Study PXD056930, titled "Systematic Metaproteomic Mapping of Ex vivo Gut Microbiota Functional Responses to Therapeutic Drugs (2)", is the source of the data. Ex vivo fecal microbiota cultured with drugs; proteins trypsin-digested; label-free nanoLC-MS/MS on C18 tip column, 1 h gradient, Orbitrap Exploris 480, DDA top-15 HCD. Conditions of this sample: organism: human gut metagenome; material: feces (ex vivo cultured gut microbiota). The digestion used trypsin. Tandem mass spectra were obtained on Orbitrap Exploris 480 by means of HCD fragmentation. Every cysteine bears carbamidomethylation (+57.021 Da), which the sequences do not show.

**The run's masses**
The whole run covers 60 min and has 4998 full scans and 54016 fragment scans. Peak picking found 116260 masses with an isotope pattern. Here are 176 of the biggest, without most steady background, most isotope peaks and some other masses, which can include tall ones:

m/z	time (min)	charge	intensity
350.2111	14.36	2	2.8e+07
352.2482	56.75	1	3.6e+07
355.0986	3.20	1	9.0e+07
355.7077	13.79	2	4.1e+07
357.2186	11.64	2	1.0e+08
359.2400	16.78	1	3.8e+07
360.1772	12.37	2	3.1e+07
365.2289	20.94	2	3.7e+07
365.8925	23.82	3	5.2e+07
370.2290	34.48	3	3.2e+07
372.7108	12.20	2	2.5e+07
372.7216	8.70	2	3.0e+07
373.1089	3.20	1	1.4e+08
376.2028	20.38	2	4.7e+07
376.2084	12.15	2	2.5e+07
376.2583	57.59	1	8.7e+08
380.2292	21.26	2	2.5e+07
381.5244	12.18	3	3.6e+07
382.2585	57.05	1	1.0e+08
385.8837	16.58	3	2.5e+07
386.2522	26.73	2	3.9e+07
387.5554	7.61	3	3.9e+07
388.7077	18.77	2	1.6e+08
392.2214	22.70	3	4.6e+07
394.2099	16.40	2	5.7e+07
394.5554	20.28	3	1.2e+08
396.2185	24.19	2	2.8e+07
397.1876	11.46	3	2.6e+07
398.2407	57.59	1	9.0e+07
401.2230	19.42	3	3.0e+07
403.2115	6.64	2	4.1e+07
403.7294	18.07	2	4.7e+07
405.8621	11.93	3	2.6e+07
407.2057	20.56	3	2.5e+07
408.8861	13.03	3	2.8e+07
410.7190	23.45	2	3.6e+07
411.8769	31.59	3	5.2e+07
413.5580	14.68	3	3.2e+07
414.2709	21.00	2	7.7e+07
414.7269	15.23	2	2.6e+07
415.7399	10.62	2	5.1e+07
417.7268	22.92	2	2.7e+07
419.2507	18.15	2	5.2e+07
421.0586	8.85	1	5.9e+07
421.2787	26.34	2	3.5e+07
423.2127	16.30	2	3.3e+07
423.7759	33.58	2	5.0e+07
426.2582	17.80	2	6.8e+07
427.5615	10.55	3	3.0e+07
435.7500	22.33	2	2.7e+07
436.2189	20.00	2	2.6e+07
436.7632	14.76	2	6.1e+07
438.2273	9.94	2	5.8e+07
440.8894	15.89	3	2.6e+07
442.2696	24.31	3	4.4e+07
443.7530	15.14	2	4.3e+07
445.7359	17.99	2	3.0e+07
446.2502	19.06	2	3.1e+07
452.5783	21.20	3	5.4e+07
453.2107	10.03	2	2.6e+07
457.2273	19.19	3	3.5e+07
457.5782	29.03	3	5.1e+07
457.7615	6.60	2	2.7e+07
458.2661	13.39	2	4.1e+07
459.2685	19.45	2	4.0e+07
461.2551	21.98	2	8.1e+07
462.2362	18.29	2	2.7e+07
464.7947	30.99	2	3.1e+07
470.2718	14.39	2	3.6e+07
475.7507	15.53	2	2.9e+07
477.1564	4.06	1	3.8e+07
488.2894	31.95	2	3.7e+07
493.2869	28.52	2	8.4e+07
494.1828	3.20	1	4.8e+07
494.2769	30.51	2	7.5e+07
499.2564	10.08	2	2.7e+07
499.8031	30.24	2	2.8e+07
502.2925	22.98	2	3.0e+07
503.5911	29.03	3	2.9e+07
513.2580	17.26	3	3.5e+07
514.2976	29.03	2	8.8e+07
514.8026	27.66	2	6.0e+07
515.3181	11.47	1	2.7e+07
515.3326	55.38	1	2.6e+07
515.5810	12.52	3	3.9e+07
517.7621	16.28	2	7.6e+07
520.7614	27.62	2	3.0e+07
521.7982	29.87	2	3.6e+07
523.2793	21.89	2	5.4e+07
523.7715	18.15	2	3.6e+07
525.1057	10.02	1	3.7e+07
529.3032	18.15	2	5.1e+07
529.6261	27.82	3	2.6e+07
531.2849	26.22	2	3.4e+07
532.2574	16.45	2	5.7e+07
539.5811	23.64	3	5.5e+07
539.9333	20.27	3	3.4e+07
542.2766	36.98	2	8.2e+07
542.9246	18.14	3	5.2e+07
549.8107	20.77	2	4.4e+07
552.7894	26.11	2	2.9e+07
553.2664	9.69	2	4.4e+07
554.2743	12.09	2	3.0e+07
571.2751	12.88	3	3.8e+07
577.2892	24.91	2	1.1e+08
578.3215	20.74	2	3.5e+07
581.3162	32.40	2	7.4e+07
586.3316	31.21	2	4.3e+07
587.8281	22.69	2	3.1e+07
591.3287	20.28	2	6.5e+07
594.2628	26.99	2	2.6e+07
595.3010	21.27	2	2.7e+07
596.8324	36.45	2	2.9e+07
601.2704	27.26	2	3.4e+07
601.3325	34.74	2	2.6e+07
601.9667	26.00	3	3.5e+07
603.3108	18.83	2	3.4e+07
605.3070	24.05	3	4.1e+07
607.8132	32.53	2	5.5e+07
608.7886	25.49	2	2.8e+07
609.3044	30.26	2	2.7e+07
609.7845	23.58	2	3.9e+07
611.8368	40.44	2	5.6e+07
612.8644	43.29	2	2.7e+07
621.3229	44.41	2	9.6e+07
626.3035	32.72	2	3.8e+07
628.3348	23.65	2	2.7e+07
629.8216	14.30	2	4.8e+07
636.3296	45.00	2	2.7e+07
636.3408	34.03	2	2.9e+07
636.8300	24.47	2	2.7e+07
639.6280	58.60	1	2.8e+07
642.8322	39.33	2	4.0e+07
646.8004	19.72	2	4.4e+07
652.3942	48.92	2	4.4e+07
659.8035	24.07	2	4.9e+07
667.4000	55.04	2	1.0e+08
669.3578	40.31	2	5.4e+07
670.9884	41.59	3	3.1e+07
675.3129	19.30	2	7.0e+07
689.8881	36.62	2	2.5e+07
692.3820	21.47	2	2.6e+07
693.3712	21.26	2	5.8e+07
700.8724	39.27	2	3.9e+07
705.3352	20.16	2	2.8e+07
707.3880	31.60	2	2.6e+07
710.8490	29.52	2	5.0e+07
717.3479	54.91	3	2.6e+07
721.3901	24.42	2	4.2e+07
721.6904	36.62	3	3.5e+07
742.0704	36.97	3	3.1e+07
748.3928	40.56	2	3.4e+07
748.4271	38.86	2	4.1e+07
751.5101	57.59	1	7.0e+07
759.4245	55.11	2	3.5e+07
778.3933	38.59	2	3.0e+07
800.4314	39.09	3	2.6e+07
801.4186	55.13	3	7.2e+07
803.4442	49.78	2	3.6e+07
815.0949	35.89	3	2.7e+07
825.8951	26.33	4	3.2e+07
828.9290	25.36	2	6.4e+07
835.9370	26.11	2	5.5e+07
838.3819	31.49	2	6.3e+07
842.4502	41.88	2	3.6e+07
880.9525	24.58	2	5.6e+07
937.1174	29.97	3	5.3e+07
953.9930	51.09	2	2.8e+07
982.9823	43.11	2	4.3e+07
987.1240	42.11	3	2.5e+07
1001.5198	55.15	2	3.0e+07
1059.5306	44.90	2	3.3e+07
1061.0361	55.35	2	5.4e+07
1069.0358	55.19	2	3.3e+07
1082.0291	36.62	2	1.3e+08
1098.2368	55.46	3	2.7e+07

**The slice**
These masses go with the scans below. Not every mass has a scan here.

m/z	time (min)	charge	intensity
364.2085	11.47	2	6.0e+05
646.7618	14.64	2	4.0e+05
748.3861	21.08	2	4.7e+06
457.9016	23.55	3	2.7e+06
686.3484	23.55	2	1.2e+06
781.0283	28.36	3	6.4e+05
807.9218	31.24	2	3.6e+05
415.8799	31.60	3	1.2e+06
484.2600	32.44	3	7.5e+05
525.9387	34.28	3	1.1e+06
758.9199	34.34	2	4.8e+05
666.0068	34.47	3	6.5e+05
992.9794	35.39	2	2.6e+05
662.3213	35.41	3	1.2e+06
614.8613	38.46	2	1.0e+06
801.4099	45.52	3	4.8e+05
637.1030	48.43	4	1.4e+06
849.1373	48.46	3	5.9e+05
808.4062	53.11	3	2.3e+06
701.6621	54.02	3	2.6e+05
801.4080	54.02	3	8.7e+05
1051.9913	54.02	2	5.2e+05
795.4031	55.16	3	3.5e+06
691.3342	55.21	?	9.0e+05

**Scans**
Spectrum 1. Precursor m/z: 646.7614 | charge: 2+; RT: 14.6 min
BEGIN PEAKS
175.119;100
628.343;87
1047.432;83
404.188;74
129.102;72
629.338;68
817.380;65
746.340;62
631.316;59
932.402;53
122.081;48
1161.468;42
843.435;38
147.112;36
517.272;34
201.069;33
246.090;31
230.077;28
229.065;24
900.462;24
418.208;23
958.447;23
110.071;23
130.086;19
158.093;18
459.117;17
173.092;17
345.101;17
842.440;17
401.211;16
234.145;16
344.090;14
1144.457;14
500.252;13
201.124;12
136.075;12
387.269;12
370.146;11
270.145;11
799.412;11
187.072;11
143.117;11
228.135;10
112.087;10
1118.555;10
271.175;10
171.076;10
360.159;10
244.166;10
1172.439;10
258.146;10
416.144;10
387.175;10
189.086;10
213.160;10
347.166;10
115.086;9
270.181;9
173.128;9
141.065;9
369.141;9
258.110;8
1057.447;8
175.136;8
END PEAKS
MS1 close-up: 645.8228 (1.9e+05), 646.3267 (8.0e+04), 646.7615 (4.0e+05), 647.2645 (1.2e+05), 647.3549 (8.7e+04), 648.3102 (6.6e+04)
Leading candidate: MNDDADNLGGDR
Confidence: confident, 99%
Ions assigned:
Imm-R-NH3	112.087
y1-NH3	158.093
y1	175.119
DA internal	187.072
NL internal	228.135
b2-NH3	229.065
ND internal	230.077
b2	246.090
b3-NH3	344.090
NDD internal	345.101
y3	347.166
y4	404.188
b4-NH3	459.117
y5	517.272
y6	631.316
y7	746.340
y8	817.380
y9	932.402
y10	1047.432
y11-NH3	1144.457
y11	1161.468

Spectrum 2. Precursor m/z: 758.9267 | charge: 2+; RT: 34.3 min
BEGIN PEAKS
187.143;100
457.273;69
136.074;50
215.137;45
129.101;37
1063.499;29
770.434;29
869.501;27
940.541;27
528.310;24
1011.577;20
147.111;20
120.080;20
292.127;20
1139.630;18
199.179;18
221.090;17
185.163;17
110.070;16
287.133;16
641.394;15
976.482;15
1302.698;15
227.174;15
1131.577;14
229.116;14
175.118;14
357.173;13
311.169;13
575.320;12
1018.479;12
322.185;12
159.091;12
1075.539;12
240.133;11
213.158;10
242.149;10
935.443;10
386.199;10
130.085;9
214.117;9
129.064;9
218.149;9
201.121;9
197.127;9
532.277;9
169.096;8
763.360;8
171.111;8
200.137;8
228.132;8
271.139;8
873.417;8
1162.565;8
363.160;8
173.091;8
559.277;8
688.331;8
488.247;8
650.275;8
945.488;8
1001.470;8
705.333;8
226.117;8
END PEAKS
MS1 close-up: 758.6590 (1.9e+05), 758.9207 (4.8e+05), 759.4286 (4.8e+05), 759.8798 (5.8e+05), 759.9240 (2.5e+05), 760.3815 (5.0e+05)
Leading candidate: TIYGAAAVELAPAAAK
Confidence: fairly confident, 90%
Ions assigned:
y1-H2O	129.101
y1-NH3	130.085
Imm-Y	136.074
y1	147.111
AP internal	169.096
AV internal	171.111
a2	187.143
b2-H2O	197.127
y2-H2O	200.137
y2-NH3	201.121
AAA internal	214.117
b2	215.137
y2	218.149
YG internal	221.090
VE internal	229.116
APA internal	240.133
GAAA internal	271.139
YGA internal	292.127
APAA internal	311.169
y5	457.273
b5-H2O	488.247
y6	528.310
b6-H2O	559.277
y7	641.394
y8	770.434
y9	869.501
y10	940.541
y11	1011.577
y13	1139.630
y14	1302.698
Probable co-eluting peptide: GALDVGATAINEEMK (2+), giving b2 129.064, b3 242.149, b4 357.173, y5 650.275, y6 763.360, y8 935.443, y10 1063.499, y11 1162.565

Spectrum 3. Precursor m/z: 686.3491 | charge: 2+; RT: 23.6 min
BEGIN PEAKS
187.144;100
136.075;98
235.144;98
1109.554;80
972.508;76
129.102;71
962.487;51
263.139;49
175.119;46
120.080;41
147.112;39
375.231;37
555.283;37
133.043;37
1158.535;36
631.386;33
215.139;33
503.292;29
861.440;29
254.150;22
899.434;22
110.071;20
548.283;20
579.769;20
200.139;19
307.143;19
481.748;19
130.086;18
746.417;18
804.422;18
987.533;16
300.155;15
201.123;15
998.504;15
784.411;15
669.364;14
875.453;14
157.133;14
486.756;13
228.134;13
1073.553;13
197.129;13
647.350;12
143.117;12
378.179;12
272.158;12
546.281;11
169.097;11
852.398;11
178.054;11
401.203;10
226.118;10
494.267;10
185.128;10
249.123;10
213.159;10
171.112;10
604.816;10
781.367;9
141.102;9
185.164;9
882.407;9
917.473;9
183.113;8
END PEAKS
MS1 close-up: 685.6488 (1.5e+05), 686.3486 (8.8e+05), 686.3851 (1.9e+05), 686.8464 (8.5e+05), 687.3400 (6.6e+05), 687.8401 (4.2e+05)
Leading candidate: YVFTDDKGASIR
Confidence: confident, 99%
Ions assigned:
Imm-F	120.080
Imm-Y	136.075
y1	175.119
SI-H2O internal	183.113
SI internal	201.123
a2	235.144
FT internal	249.123
ASI-H2O internal	254.150
b2	263.139
ASI internal	272.158
y3	375.231
y9++	481.748
y5	503.292
y10-H2O++	546.281
y10++	555.283
y11++	604.816
y6	631.386
y7	746.417
y8	861.440
y9	962.487
y10	1109.554
Probable co-eluting peptide: TICVDHVGIACK (2+), giving y1 147.112, b2 215.139, y2 307.143, y3 378.179, y5 548.283, y6 647.350, y7 784.411, b8 882.407, y8 899.434, y9 998.504, y10 1158.535

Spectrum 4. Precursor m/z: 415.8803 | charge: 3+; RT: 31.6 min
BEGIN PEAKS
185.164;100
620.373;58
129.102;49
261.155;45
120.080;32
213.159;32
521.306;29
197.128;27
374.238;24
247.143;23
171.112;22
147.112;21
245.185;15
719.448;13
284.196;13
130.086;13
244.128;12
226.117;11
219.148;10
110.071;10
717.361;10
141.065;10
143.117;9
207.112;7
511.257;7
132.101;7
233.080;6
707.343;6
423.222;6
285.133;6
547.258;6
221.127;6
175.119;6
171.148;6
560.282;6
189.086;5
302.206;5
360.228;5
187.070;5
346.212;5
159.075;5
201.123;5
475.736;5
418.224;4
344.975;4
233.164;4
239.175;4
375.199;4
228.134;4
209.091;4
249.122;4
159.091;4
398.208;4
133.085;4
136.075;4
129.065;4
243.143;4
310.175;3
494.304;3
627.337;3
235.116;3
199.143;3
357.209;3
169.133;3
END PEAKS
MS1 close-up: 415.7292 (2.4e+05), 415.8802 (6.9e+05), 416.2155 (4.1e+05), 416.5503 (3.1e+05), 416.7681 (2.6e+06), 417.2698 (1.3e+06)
Leading candidate: (pyro)-QLADKFHFEK
Confidence: confident, 99%
Ions assigned:
Imm-H	110.071
Imm-F	120.080
y1-H2O	129.102
y1-NH3	130.086
y1	147.112
a2	197.128
b2-H2O	207.112
y6++	418.224
y3	423.222
y7++	475.736
y8++	511.257
y4	560.282
y5	707.343

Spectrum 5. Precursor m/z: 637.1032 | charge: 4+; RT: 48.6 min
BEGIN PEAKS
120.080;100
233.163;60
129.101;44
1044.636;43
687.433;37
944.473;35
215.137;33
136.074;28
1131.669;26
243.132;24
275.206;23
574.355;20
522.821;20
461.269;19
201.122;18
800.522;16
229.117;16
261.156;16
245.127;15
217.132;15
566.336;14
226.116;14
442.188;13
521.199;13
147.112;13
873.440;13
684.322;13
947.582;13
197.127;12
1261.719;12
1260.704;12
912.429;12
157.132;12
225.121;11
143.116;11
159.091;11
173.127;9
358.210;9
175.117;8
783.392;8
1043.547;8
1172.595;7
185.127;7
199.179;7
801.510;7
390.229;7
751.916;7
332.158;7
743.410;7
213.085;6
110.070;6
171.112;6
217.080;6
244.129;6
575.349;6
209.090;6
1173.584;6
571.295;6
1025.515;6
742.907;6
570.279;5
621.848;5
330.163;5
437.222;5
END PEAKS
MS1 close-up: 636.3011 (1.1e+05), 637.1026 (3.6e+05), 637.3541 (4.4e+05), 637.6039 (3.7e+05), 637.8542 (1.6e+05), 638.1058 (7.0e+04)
Leading candidate: FINKPDTGAVELESPFILLADKK
Confidence: confident, 99%
Ions assigned:
Imm-F	120.080
y1-H2O	129.101
AV-CO internal	143.116
y1	147.112
LA-CO internal	157.132
AV internal	171.112
LA internal	185.127
VE-CO internal	201.122
PD internal	213.085
EL-CO internal	215.137
DT internal	217.080
PF-CO internal	217.132
EL-H2O internal	225.121
VE internal	229.117
a2	233.163
EL internal	243.132
DK internal	244.129
PF internal	245.127
b2	261.156
y2	275.206
LES internal	330.163
SPF internal	332.158
PFI internal	358.210
y3	390.229
b8++	437.222
PDTGA internal	442.188
y4	461.269
y9++	522.821
y10++	566.336
y5	574.355
y11-H2O++	621.848
y6	687.433
y13-H2O++	742.907
y13-NH3++	743.410
y13++	751.916
y7	800.522
b8	873.440
b9	944.473
y8	947.582
b10-H2O	1025.515
b10	1043.547
y9	1044.636
y10	1131.669
b11	1172.595
y11	1260.704

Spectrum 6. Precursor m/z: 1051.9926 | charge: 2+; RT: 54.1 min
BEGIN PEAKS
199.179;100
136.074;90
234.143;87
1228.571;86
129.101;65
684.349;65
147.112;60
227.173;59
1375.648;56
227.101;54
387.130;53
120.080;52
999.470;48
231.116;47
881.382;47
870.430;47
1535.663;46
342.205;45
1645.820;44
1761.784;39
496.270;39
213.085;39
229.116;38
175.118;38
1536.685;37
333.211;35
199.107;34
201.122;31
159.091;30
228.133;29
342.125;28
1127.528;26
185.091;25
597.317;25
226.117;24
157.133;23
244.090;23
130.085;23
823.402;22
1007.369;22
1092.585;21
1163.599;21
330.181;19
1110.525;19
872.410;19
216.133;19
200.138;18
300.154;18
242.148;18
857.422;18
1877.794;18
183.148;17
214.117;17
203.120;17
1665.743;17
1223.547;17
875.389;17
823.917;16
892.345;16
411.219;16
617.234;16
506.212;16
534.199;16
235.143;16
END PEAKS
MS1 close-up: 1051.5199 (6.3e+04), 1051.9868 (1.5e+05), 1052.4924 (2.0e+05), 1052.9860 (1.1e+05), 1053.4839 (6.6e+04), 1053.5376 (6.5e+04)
Leading candidate: LIDPECFTQEWSTYVSK
Confidence: confident, 99%
Ions assigned:
Imm-F	120.080
y1-H2O	129.101
y1-NH3	130.085
Imm-Y	136.074
y1	147.112
Imm-W	159.091
DP-CO internal	185.091
PE-CO internal	199.107
a2	199.179
ID-CO internal	201.122
DP internal	213.085
y2-H2O	216.133
PE internal	227.101
b2	227.173
ID internal	229.116
y2	234.143
y3	333.211
DPE internal	342.125
b3	342.205
PEC internal	387.130
y4	496.270
PECF internal	534.199
y5	597.317
y6	684.349
y7	870.430
b7	875.389
y14++	881.382
y8	999.470
y9	1127.528
y10	1228.571
y11	1375.648
y12	1535.663
y14	1761.784

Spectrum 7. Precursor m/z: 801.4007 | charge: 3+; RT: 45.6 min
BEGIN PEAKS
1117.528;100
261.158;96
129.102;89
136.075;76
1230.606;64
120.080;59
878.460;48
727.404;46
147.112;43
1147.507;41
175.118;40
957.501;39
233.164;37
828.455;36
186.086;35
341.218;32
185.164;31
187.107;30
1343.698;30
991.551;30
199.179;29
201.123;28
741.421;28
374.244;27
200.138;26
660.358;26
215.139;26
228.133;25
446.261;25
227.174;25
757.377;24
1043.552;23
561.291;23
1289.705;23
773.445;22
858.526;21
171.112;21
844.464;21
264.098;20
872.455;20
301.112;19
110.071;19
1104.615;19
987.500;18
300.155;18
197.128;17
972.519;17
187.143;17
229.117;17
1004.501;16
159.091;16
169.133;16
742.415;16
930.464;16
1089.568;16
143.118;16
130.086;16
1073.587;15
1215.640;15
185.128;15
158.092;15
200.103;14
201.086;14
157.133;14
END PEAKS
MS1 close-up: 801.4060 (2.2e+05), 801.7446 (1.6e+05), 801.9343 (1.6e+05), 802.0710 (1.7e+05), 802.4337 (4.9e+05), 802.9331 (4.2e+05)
Leading candidate: ANDAAGDGTTTATVLAQAIVN(deam)EGLK
Confidence: fairly confident, 90%
Ions assigned:
y1-H2O	129.102
y1-NH3	130.086
y1	147.112
a2	158.092
b2	186.086
b3	301.112
y4	446.261
y5	561.291
y6	660.358
y7	773.445
y8	844.464
y9	972.519
b13	1147.507

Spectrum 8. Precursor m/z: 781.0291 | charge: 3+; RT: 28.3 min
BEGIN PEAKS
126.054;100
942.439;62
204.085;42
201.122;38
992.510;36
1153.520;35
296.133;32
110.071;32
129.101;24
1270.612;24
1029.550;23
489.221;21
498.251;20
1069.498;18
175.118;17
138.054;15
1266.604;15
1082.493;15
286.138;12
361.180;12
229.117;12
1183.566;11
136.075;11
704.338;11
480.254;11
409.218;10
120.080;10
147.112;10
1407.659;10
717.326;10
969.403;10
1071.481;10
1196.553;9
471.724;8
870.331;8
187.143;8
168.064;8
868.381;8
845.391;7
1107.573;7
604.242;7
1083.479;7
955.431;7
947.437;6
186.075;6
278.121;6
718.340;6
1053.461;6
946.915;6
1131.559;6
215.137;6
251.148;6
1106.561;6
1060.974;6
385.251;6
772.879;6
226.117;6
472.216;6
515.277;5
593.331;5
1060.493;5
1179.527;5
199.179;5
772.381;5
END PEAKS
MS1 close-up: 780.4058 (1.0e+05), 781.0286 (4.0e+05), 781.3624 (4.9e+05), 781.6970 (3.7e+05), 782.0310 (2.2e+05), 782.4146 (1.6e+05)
Leading candidate: unknown

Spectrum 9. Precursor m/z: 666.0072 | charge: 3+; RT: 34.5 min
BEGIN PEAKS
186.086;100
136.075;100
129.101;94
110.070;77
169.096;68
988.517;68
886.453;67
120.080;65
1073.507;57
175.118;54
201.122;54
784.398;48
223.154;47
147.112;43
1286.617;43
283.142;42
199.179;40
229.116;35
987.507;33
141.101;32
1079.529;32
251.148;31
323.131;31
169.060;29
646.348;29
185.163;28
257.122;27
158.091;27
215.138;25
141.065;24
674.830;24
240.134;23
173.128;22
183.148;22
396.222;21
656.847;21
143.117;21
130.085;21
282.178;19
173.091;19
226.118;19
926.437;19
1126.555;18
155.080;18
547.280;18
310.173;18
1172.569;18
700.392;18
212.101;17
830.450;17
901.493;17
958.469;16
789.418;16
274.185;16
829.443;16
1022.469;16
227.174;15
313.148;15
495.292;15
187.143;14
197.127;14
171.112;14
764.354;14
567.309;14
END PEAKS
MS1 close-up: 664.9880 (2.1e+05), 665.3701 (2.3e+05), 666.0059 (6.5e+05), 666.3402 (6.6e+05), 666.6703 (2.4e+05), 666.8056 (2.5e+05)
Leading candidate: ANATAPAINVFETEKEYK
Confidence: confident, 99%
Ions assigned:
Imm-F	120.080
y1-H2O	129.101
y1-NH3	130.085
Imm-Y	136.075
y1	147.112
a2	158.091
b2-NH3	169.060
b2	186.086
APA internal	240.134
b3	257.122
PAI internal	282.178
y2	310.173
PAIN internal	396.222
PAINV internal	495.292
y4	567.309
y13++	784.398
y7	926.437
y8	1073.507
y9	1172.569
y10	1286.617

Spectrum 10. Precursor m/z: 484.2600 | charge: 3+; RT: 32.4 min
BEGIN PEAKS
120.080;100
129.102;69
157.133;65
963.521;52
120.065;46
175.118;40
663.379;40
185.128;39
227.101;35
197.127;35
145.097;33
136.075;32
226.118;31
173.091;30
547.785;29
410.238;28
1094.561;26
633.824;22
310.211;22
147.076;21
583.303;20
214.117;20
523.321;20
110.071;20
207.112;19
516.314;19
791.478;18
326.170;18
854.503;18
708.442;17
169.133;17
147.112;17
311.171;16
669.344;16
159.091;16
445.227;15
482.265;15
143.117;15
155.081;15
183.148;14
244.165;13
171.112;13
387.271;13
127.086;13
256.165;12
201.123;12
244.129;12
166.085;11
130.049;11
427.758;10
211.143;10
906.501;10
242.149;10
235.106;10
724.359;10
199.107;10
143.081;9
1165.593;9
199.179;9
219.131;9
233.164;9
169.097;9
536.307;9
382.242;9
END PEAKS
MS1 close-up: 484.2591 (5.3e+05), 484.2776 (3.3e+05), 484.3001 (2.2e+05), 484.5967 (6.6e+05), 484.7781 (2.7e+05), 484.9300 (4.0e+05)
Leading candidate: IATAMGDKFELVR
Confidence: confident, 99%
Ions assigned:
Imm-F	120.080
a2	157.133
y1	175.118
b2	185.128
ATA-H2O internal	226.118
ATA internal	244.129
y3	387.271
y8++	482.265
y4	516.314
y9++	547.785
y10++	583.303
y11++	633.824
y5	663.379
y12++	669.344
y6	791.478
y7	906.501
y8	963.521
y9	1094.561
y10	1165.593

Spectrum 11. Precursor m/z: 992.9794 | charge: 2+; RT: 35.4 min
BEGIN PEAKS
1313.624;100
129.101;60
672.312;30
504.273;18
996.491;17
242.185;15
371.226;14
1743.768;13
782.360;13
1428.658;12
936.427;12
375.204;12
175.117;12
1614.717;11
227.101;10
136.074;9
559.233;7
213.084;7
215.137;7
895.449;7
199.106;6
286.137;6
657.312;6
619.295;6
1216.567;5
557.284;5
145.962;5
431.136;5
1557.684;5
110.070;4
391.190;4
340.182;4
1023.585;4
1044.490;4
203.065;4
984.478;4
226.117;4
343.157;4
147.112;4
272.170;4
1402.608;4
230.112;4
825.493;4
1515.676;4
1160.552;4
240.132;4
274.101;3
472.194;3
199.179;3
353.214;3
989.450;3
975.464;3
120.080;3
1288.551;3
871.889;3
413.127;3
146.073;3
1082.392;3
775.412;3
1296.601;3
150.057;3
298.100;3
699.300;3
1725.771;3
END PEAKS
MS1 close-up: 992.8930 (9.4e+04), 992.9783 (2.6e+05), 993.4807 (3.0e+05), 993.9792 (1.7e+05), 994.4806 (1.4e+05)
Leading candidate: LKEGEDPGYTLYDLSER
Confidence: confident, 99%
Ions assigned:
Imm-Y	136.074
y1	175.117
DP internal	213.084
TL internal	215.137
b2	242.185
b3-H2O	353.214
b3	371.226
y3	391.190
EGED internal	431.136
y4	504.273
b5	557.284
y5	619.295
y11++	657.312
b6	672.312
y6	782.360
y7	895.449
y16++	936.427
b9	989.450
y8	996.491
y10	1216.567
y11-NH3	1296.601
y11	1313.624
y12	1428.658
y13	1557.684
y14	1614.717
y15	1743.768
Probable co-eluting peptide: ELPELNDEYVAANSEYK (2+), giving y1 147.112, b3 340.182, y9 1044.490, y11 1288.551, y12 1402.608, y13 1515.676

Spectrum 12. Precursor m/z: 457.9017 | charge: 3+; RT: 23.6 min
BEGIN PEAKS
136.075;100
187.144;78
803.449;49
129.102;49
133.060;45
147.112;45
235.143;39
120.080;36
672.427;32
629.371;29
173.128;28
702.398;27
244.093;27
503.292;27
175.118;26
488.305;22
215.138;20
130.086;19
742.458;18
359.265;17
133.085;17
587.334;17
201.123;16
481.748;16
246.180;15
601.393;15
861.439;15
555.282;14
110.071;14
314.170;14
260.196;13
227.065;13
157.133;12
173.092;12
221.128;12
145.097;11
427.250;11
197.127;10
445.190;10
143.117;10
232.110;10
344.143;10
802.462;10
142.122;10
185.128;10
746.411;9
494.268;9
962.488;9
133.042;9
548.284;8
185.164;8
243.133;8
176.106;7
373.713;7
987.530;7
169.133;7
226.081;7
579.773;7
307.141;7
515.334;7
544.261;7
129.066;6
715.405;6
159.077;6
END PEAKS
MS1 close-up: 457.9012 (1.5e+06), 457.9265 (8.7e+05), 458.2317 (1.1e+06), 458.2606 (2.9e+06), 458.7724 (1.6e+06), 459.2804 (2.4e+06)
Same neutral mass as scan 3, in a different charge state and at about the same time. Recurring here: that scan's y1, y5, y7, y8, y9, y9++ and y10++.
Leading candidate: YVFTDDKGASIR
Confidence: confident, 99%
Ions assigned:
Imm-F	120.080
Imm-Y	136.075
y1	175.118
a2	235.143
y7++	373.713
y9++	481.748
y5	503.292
y10++	555.282
y7	746.411
y8	861.439
y9	962.488

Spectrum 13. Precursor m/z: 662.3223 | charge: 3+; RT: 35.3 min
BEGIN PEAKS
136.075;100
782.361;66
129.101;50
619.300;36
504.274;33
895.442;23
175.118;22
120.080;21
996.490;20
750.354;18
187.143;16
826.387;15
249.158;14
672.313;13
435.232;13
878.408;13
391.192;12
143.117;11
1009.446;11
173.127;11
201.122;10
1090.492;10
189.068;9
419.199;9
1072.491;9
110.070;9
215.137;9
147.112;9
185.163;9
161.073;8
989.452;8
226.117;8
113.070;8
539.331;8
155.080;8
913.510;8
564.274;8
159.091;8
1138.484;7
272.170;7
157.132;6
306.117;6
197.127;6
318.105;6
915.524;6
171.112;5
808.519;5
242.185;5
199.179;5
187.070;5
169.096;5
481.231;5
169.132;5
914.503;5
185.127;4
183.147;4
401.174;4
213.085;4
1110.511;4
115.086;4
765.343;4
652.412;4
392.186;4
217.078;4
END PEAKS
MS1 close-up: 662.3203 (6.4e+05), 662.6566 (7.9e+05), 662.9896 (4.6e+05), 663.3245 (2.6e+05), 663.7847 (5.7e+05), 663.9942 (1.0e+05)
Same neutral mass as scan 11, in a different charge state and at about the same time. The peaks in common include scan 11's b9, y1, y3, y4, y5, y6, y7 and y8.
Leading candidate: LKEGEDPGYTLYDLSER
Confidence: confident, 99%
Ions assigned:
Imm-Y	136.075
PG internal	155.080
LS-CO internal	173.127
y1	175.118
EG internal	187.070
TL-CO internal	187.143
TL-H2O internal	197.127
LS internal	201.122
DP internal	213.085
TL internal	215.137
SE internal	217.078
b2	242.185
y3	391.192
y4	504.274
y5	619.300
b6	672.313
y6-NH3	765.343
y6	782.361
b8	826.387
y7	895.442
b9	989.452
y8	996.490
b10-H2O	1072.491
b10	1090.492

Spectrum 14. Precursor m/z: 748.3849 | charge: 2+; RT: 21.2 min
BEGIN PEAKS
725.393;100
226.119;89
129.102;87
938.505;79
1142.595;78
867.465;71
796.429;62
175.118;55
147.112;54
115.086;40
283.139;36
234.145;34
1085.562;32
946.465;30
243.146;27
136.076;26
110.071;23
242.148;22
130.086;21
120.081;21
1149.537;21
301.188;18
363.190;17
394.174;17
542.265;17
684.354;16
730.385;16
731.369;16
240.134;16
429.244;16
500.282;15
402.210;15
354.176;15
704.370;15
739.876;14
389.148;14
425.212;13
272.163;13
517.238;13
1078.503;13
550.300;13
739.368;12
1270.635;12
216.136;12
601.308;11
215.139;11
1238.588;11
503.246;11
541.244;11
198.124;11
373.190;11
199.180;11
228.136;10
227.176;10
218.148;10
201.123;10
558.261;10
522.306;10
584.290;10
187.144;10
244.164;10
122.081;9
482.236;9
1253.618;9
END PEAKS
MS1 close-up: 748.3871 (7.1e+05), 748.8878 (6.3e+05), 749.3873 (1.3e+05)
Leading candidate: AGPQGFAAAPQAQGPK
Confidence: confident, 99%
Ions assigned:
Imm-F	120.081
y1-H2O	129.102
y1-NH3	130.086
y1	147.112
a3	198.124
b3	226.119
AAP internal	240.134
y2	244.164
GPQ internal	283.139
y3	301.188
b4	354.176
b5-NH3	394.174
PQAQ internal	425.212
y4	429.244
PQAQG internal	482.236
y5	500.282
b6-NH3	541.244
b6	558.261
y14++	684.354
y7	725.393
precursor-NH3++	739.876
y8	796.429
y9	867.465
y10	938.505
y11	1085.562
y12	1142.595
y13-NH3	1253.618
y13	1270.635

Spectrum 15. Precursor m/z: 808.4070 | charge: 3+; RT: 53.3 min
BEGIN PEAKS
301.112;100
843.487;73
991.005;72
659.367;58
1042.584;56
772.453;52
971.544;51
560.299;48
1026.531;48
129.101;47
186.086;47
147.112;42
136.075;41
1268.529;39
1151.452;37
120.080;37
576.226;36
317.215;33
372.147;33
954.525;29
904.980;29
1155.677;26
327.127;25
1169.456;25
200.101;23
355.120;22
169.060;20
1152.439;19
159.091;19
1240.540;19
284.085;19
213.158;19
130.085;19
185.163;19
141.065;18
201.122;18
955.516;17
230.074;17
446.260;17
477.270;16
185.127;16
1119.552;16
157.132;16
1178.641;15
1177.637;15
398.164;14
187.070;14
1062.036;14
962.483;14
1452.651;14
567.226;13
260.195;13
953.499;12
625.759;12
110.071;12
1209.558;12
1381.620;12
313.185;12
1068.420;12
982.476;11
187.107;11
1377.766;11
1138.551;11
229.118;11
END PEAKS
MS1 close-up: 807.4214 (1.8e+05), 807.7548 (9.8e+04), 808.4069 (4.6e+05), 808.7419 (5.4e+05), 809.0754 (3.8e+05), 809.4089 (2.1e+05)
Relative to scan 7, this peptide measures about 21.02 Da heavier. The peaks in common include that scan's b2, b3, y1 and y4.
Leading candidate: ANDAAGDGTTTATVLAQAIVNEGLK + a sodium ion in place of a proton (+21.982 Da) (site open)
Confidence: fairly confident, 90%
Ions assigned:
y1-H2O	129.101
y1-NH3	130.085
y1	147.112
LA-CO internal	157.132
b2-NH3	169.060
LA internal	185.127
VL-CO internal	185.163
b2	186.086
DA internal	187.070
AQ internal	200.101
TV internal	201.122
VL internal	213.158
ND internal	230.074
y2	260.195
b3-NH3	284.085
b3	301.112
LAQ internal	313.185
y3	317.215
b4-NH3	355.120
b4	372.147
y4	446.260
y9-H2O++	477.270
y5	560.299
y6	659.367
y7	772.453
y8	843.487
y19-H2O++	953.499
y9-NH3	954.525
y19++	962.483
y9	971.544
y20++	991.005
y21++	1026.531
y10	1042.584
y22++	1062.036
b12	1068.420
y23++	1119.552
b13-H2O	1151.452
b13-NH3	1152.439
y11	1155.677
b13	1169.456
a14	1240.540
b14	1268.529
b15	1381.620
b16	1452.651

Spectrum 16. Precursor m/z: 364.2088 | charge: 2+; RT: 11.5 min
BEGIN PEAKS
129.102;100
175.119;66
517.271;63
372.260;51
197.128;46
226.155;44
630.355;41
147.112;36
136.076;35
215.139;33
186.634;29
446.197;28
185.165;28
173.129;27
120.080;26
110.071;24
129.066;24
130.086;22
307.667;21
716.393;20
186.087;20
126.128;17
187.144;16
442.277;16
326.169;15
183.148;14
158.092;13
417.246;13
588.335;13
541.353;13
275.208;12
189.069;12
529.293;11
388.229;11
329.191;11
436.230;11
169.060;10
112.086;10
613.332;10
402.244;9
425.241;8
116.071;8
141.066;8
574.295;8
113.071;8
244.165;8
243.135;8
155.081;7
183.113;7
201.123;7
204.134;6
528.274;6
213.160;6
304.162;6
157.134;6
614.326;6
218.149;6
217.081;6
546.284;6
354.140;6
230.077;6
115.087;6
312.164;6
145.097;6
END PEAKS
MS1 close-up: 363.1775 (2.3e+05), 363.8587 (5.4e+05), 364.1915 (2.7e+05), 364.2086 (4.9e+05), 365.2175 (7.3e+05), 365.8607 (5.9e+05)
Leading candidate: LPDVAGR
Confidence: leaning, 70%
Other candidates: PLEAAAR, doubtful, 15%
Another sequence also explains some of the peaks.
Ions assigned, assuming the first:
Imm-R-NH3	112.086
y1-NH3	158.092
y1	175.119
a2	183.148
y6++	307.667
b3	326.169
y4	402.244
b4	425.241
y5	517.271
y6	614.326

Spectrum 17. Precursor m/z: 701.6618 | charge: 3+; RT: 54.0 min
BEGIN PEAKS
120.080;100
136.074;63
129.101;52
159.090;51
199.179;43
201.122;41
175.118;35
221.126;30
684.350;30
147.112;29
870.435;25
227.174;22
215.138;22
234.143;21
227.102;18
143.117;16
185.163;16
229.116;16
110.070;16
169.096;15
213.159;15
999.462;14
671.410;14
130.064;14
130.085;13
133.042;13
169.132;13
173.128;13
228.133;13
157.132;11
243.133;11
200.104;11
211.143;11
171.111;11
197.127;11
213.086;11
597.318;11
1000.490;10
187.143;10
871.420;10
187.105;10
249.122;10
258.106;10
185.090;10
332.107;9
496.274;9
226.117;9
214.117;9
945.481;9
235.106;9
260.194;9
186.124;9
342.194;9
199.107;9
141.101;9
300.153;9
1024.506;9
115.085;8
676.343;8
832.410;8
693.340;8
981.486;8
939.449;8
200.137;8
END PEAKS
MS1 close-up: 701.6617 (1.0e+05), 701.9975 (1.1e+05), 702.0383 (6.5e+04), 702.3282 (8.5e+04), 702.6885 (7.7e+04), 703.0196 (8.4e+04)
The same neutral mass as scan 6, at another charge and at about the same time. The peaks in common include that scan's b2, y1, y2, y4, y5, y6, y7 and y8.
Leading candidate: LIDPECFTQEWSTYVSK
Confidence: confident, 99%
Ions assigned:
Imm-F	120.080
y1-H2O	129.101
y1-NH3	130.085
Imm-C(cam)	133.042
Imm-Y	136.074
y1	147.112
Imm-W	159.090
a2	199.179
b2	227.174
y2	234.143
y4	496.274
y5	597.318
y6	684.350
y7	870.435
y8	999.462

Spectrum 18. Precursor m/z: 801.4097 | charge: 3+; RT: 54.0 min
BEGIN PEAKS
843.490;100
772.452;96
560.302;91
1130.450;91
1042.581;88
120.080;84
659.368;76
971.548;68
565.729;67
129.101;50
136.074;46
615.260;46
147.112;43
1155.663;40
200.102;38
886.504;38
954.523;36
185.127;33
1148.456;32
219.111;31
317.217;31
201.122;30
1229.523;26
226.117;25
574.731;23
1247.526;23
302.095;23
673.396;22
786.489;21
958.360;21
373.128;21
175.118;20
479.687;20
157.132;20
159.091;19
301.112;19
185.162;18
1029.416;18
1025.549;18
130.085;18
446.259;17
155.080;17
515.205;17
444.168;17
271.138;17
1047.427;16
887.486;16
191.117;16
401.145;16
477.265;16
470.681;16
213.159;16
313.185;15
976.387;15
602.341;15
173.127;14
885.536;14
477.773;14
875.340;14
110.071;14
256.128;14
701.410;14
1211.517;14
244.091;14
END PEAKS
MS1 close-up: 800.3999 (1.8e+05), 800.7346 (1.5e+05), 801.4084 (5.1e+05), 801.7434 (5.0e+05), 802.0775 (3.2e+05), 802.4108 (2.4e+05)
Relative to scan 15, the neutral mass is about 20.99 Da lighter. Recurring here: scan 15's y4, y5, y6, y7, y8, y9, y10 and y11. Shifted by that mass: scan 15's b12 to 1047.427, b13 to 1148.456, b14 to 1247.526.
Leading candidate: AN(deam)DAAGDGTTTATVLAQAIVNEGLK
Confidence: fairly confident, 95%
Ions assigned:
y1-H2O	129.101
y1-NH3	130.085
y1	147.112
LA-CO internal	157.132
TV-CO internal	173.127
LA internal	185.127
VL-CO internal	185.162
AQ internal	200.102
TV internal	201.122
VL internal	213.159
NE internal	244.091
AQA internal	271.138
NEG internal	301.112
b3	302.095
LAQ internal	313.185
y3	317.217
b4	373.128
b5	444.168
y4	446.259
y9-H2O++	477.265
y5	560.302
y6	659.368
y7	772.452
y8	843.490
b10	875.340
y9-NH3	954.523
b11-H2O	958.360
y9	971.548
b11	976.387
y10-NH3	1025.549
b12-H2O	1029.416
y10	1042.581
b12	1047.427
b13-H2O	1130.450
b13	1148.456
y11	1155.663
b14-H2O	1229.523
b14	1247.526

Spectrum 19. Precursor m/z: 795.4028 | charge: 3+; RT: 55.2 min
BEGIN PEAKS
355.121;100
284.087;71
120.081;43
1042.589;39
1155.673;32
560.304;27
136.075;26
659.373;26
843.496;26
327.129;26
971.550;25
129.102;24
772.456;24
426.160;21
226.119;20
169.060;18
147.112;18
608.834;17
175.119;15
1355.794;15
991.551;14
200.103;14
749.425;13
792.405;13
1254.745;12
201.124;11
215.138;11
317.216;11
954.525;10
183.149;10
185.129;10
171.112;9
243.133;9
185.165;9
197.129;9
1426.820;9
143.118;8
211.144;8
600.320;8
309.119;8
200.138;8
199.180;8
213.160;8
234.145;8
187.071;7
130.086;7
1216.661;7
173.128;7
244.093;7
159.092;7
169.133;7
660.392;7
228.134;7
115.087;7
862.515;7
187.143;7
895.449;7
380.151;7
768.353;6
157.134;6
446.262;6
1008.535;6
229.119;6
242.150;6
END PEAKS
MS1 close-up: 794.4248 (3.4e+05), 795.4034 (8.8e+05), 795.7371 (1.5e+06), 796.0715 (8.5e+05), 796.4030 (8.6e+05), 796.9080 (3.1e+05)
Compared with scan 18, this peptide measures about 18.02 Da lighter. Shared peaks include scan 18's y4, y5, y6, y7, y8, y9, y10 and y11.
Leading candidate: AN(-nh3)DAAGDGTTTATVLAQAIVNEGLK
Confidence: leaning, 70%
Ions assigned:
y1-H2O	129.102
y1-NH3	130.086
GL-CO internal	143.118
y1	147.112
LA-CO internal	157.134
b2	169.060
GL internal	171.112
TV-CO internal	173.128
LA internal	185.129
VL-CO internal	185.165
DA internal	187.071
AQ internal	200.103
TV internal	201.124
VL internal	213.160
NE internal	244.093
b3	284.087
y3	317.216
a4	327.129
b4	355.121
b5	426.160
y4	446.262
y5	560.304
y6	659.373
y7	772.456
y8	843.496
y9-NH3	954.525
y9	971.550
y10	1042.589
y11	1155.673
y12	1254.745
y13	1355.794
y14	1426.820

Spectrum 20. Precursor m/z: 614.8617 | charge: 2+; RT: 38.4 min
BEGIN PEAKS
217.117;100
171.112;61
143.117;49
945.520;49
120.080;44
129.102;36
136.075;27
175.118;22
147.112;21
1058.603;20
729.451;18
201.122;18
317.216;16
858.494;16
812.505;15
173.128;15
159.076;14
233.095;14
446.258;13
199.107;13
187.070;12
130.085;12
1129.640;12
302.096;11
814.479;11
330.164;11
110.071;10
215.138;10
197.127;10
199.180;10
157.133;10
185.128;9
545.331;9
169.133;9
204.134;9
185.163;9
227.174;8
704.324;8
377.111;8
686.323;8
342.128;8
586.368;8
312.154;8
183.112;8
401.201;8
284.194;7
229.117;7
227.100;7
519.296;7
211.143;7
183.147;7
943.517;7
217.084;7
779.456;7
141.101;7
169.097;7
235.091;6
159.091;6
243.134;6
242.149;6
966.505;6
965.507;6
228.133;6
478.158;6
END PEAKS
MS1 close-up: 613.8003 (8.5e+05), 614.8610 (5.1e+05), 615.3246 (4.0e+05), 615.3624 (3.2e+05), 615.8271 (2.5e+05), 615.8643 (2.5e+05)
Leading candidate: VALSELAVEGIK
Confidence: confident, 99%
Ions assigned:
y1-H2O	129.102
y1-NH3	130.085
a2	143.117
y1	147.112
b2	171.112
b3	284.194
LSE-H2O internal	312.154
y3	317.216
LSE internal	330.164
ALSE internal	401.201
y4	446.258
y5	545.331
y7	729.451
y8	858.494
y9	945.520
y10	1058.603
y11	1129.640

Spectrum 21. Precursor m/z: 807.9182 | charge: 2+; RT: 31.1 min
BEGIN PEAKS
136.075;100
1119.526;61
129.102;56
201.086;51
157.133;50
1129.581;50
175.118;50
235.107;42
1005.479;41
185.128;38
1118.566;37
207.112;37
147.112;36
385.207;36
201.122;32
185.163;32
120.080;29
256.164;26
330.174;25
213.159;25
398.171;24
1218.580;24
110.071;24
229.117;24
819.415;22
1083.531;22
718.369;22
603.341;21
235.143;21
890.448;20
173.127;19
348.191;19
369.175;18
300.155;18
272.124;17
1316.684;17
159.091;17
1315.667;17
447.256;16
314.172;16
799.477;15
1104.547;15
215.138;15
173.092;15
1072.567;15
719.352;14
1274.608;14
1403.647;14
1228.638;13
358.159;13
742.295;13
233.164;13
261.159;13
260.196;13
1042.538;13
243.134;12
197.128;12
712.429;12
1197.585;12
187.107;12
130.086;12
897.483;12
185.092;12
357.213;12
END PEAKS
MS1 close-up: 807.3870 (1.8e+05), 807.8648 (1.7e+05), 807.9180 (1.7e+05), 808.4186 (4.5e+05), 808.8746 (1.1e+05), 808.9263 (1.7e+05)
Leading candidate: EAVSVSNESPVLLDR
Confidence: confident, 99%
Ions assigned:
a2	173.092
y1	175.118
b2	201.086
b3	300.155
b4-H2O	369.175
y6	712.429
y7	799.477
y9	1042.538
y10	1129.581
y11	1228.638
y12	1315.667

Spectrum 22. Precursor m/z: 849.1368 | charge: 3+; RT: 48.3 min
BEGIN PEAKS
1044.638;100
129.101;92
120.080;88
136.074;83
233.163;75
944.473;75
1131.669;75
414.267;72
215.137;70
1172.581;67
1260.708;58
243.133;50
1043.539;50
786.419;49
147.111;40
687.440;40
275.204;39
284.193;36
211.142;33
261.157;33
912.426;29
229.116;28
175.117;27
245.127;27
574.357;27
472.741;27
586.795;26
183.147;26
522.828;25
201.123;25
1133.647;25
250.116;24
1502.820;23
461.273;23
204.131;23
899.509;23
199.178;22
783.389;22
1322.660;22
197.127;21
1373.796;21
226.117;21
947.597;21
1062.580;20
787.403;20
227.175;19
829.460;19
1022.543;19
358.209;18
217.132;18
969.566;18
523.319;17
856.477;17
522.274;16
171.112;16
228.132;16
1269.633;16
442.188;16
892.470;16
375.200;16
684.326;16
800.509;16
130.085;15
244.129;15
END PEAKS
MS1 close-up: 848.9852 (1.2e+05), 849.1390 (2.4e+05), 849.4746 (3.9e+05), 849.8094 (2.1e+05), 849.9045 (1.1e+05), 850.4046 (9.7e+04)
The same neutral mass as scan 5, at another charge and at about the same time. Recurring here: scan 5's y5, y6, y7, y8, y9, y9++, y10 and y11.
Leading candidate: FINKPDTGAVELESPFILLADKK
Confidence: confident, 99%
Ions assigned:
Imm-F	120.080
y1-H2O	129.101
y1-NH3	130.085
y1	147.111
AV internal	171.112
IL-CO internal	199.178
VE-CO internal	201.123
EL-CO internal	215.137
PF-CO internal	217.132
IL internal	227.175
IN internal	228.132
VE internal	229.116
a2	233.163
EL internal	243.133
DK internal	244.129
PF internal	245.127
b2	261.157
y2	275.204
PFI internal	358.209
b3	375.200
PDTGA internal	442.188
y4	461.273
b9++	472.741
b10++	522.274
y9++	522.828
y5	574.357
b11++	586.795
y6	687.440
y7	800.509
y16-H2O++	856.477
b9	944.473
y8	947.597
b10	1043.539
y9	1044.638
y10	1131.669
b11	1172.581
y11	1260.708
y12	1373.796
y13	1502.820

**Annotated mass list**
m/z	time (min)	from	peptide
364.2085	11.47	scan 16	LPDVAGR (uncertain)
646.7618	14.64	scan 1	MNDDADNLGGDR
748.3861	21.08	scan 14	AGPQGFAAAPQAQGPK
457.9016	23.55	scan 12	YVFTDDKGASIR
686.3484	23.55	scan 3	YVFTDDKGASIR
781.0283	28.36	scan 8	not assigned
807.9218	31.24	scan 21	EAVSVSNESPVLLDR
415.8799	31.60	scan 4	(pyro)-QLADKFHFEK
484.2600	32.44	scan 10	IATAMGDKFELVR
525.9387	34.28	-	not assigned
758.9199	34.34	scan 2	TIYGAAAVELAPAAAK
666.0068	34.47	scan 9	ANATAPAINVFETEKEYK
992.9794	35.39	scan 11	LKEGEDPGYTLYDLSER
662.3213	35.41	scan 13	LKEGEDPGYTLYDLSER
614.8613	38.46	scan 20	VALSELAVEGIK
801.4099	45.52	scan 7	ANDAAGDGTTTATVLAQAIVN(deam)EGLK
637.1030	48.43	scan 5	FINKPDTGAVELESPFILLADKK
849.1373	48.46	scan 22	FINKPDTGAVELESPFILLADKK
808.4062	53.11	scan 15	ANDAAGDGTTTATVLAQAIVNEGLK, carrying a sodium ion in place of a proton (+21.982 Da) at an undetermined site
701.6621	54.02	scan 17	LIDPECFTQEWSTYVSK
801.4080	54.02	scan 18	AN(deam)DAAGDGTTTATVLAQAIVNEGLK
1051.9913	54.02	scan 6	LIDPECFTQEWSTYVSK
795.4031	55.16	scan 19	AN(-nh3)DAAGDGTTTATVLAQAIVNEGLK (uncertain)
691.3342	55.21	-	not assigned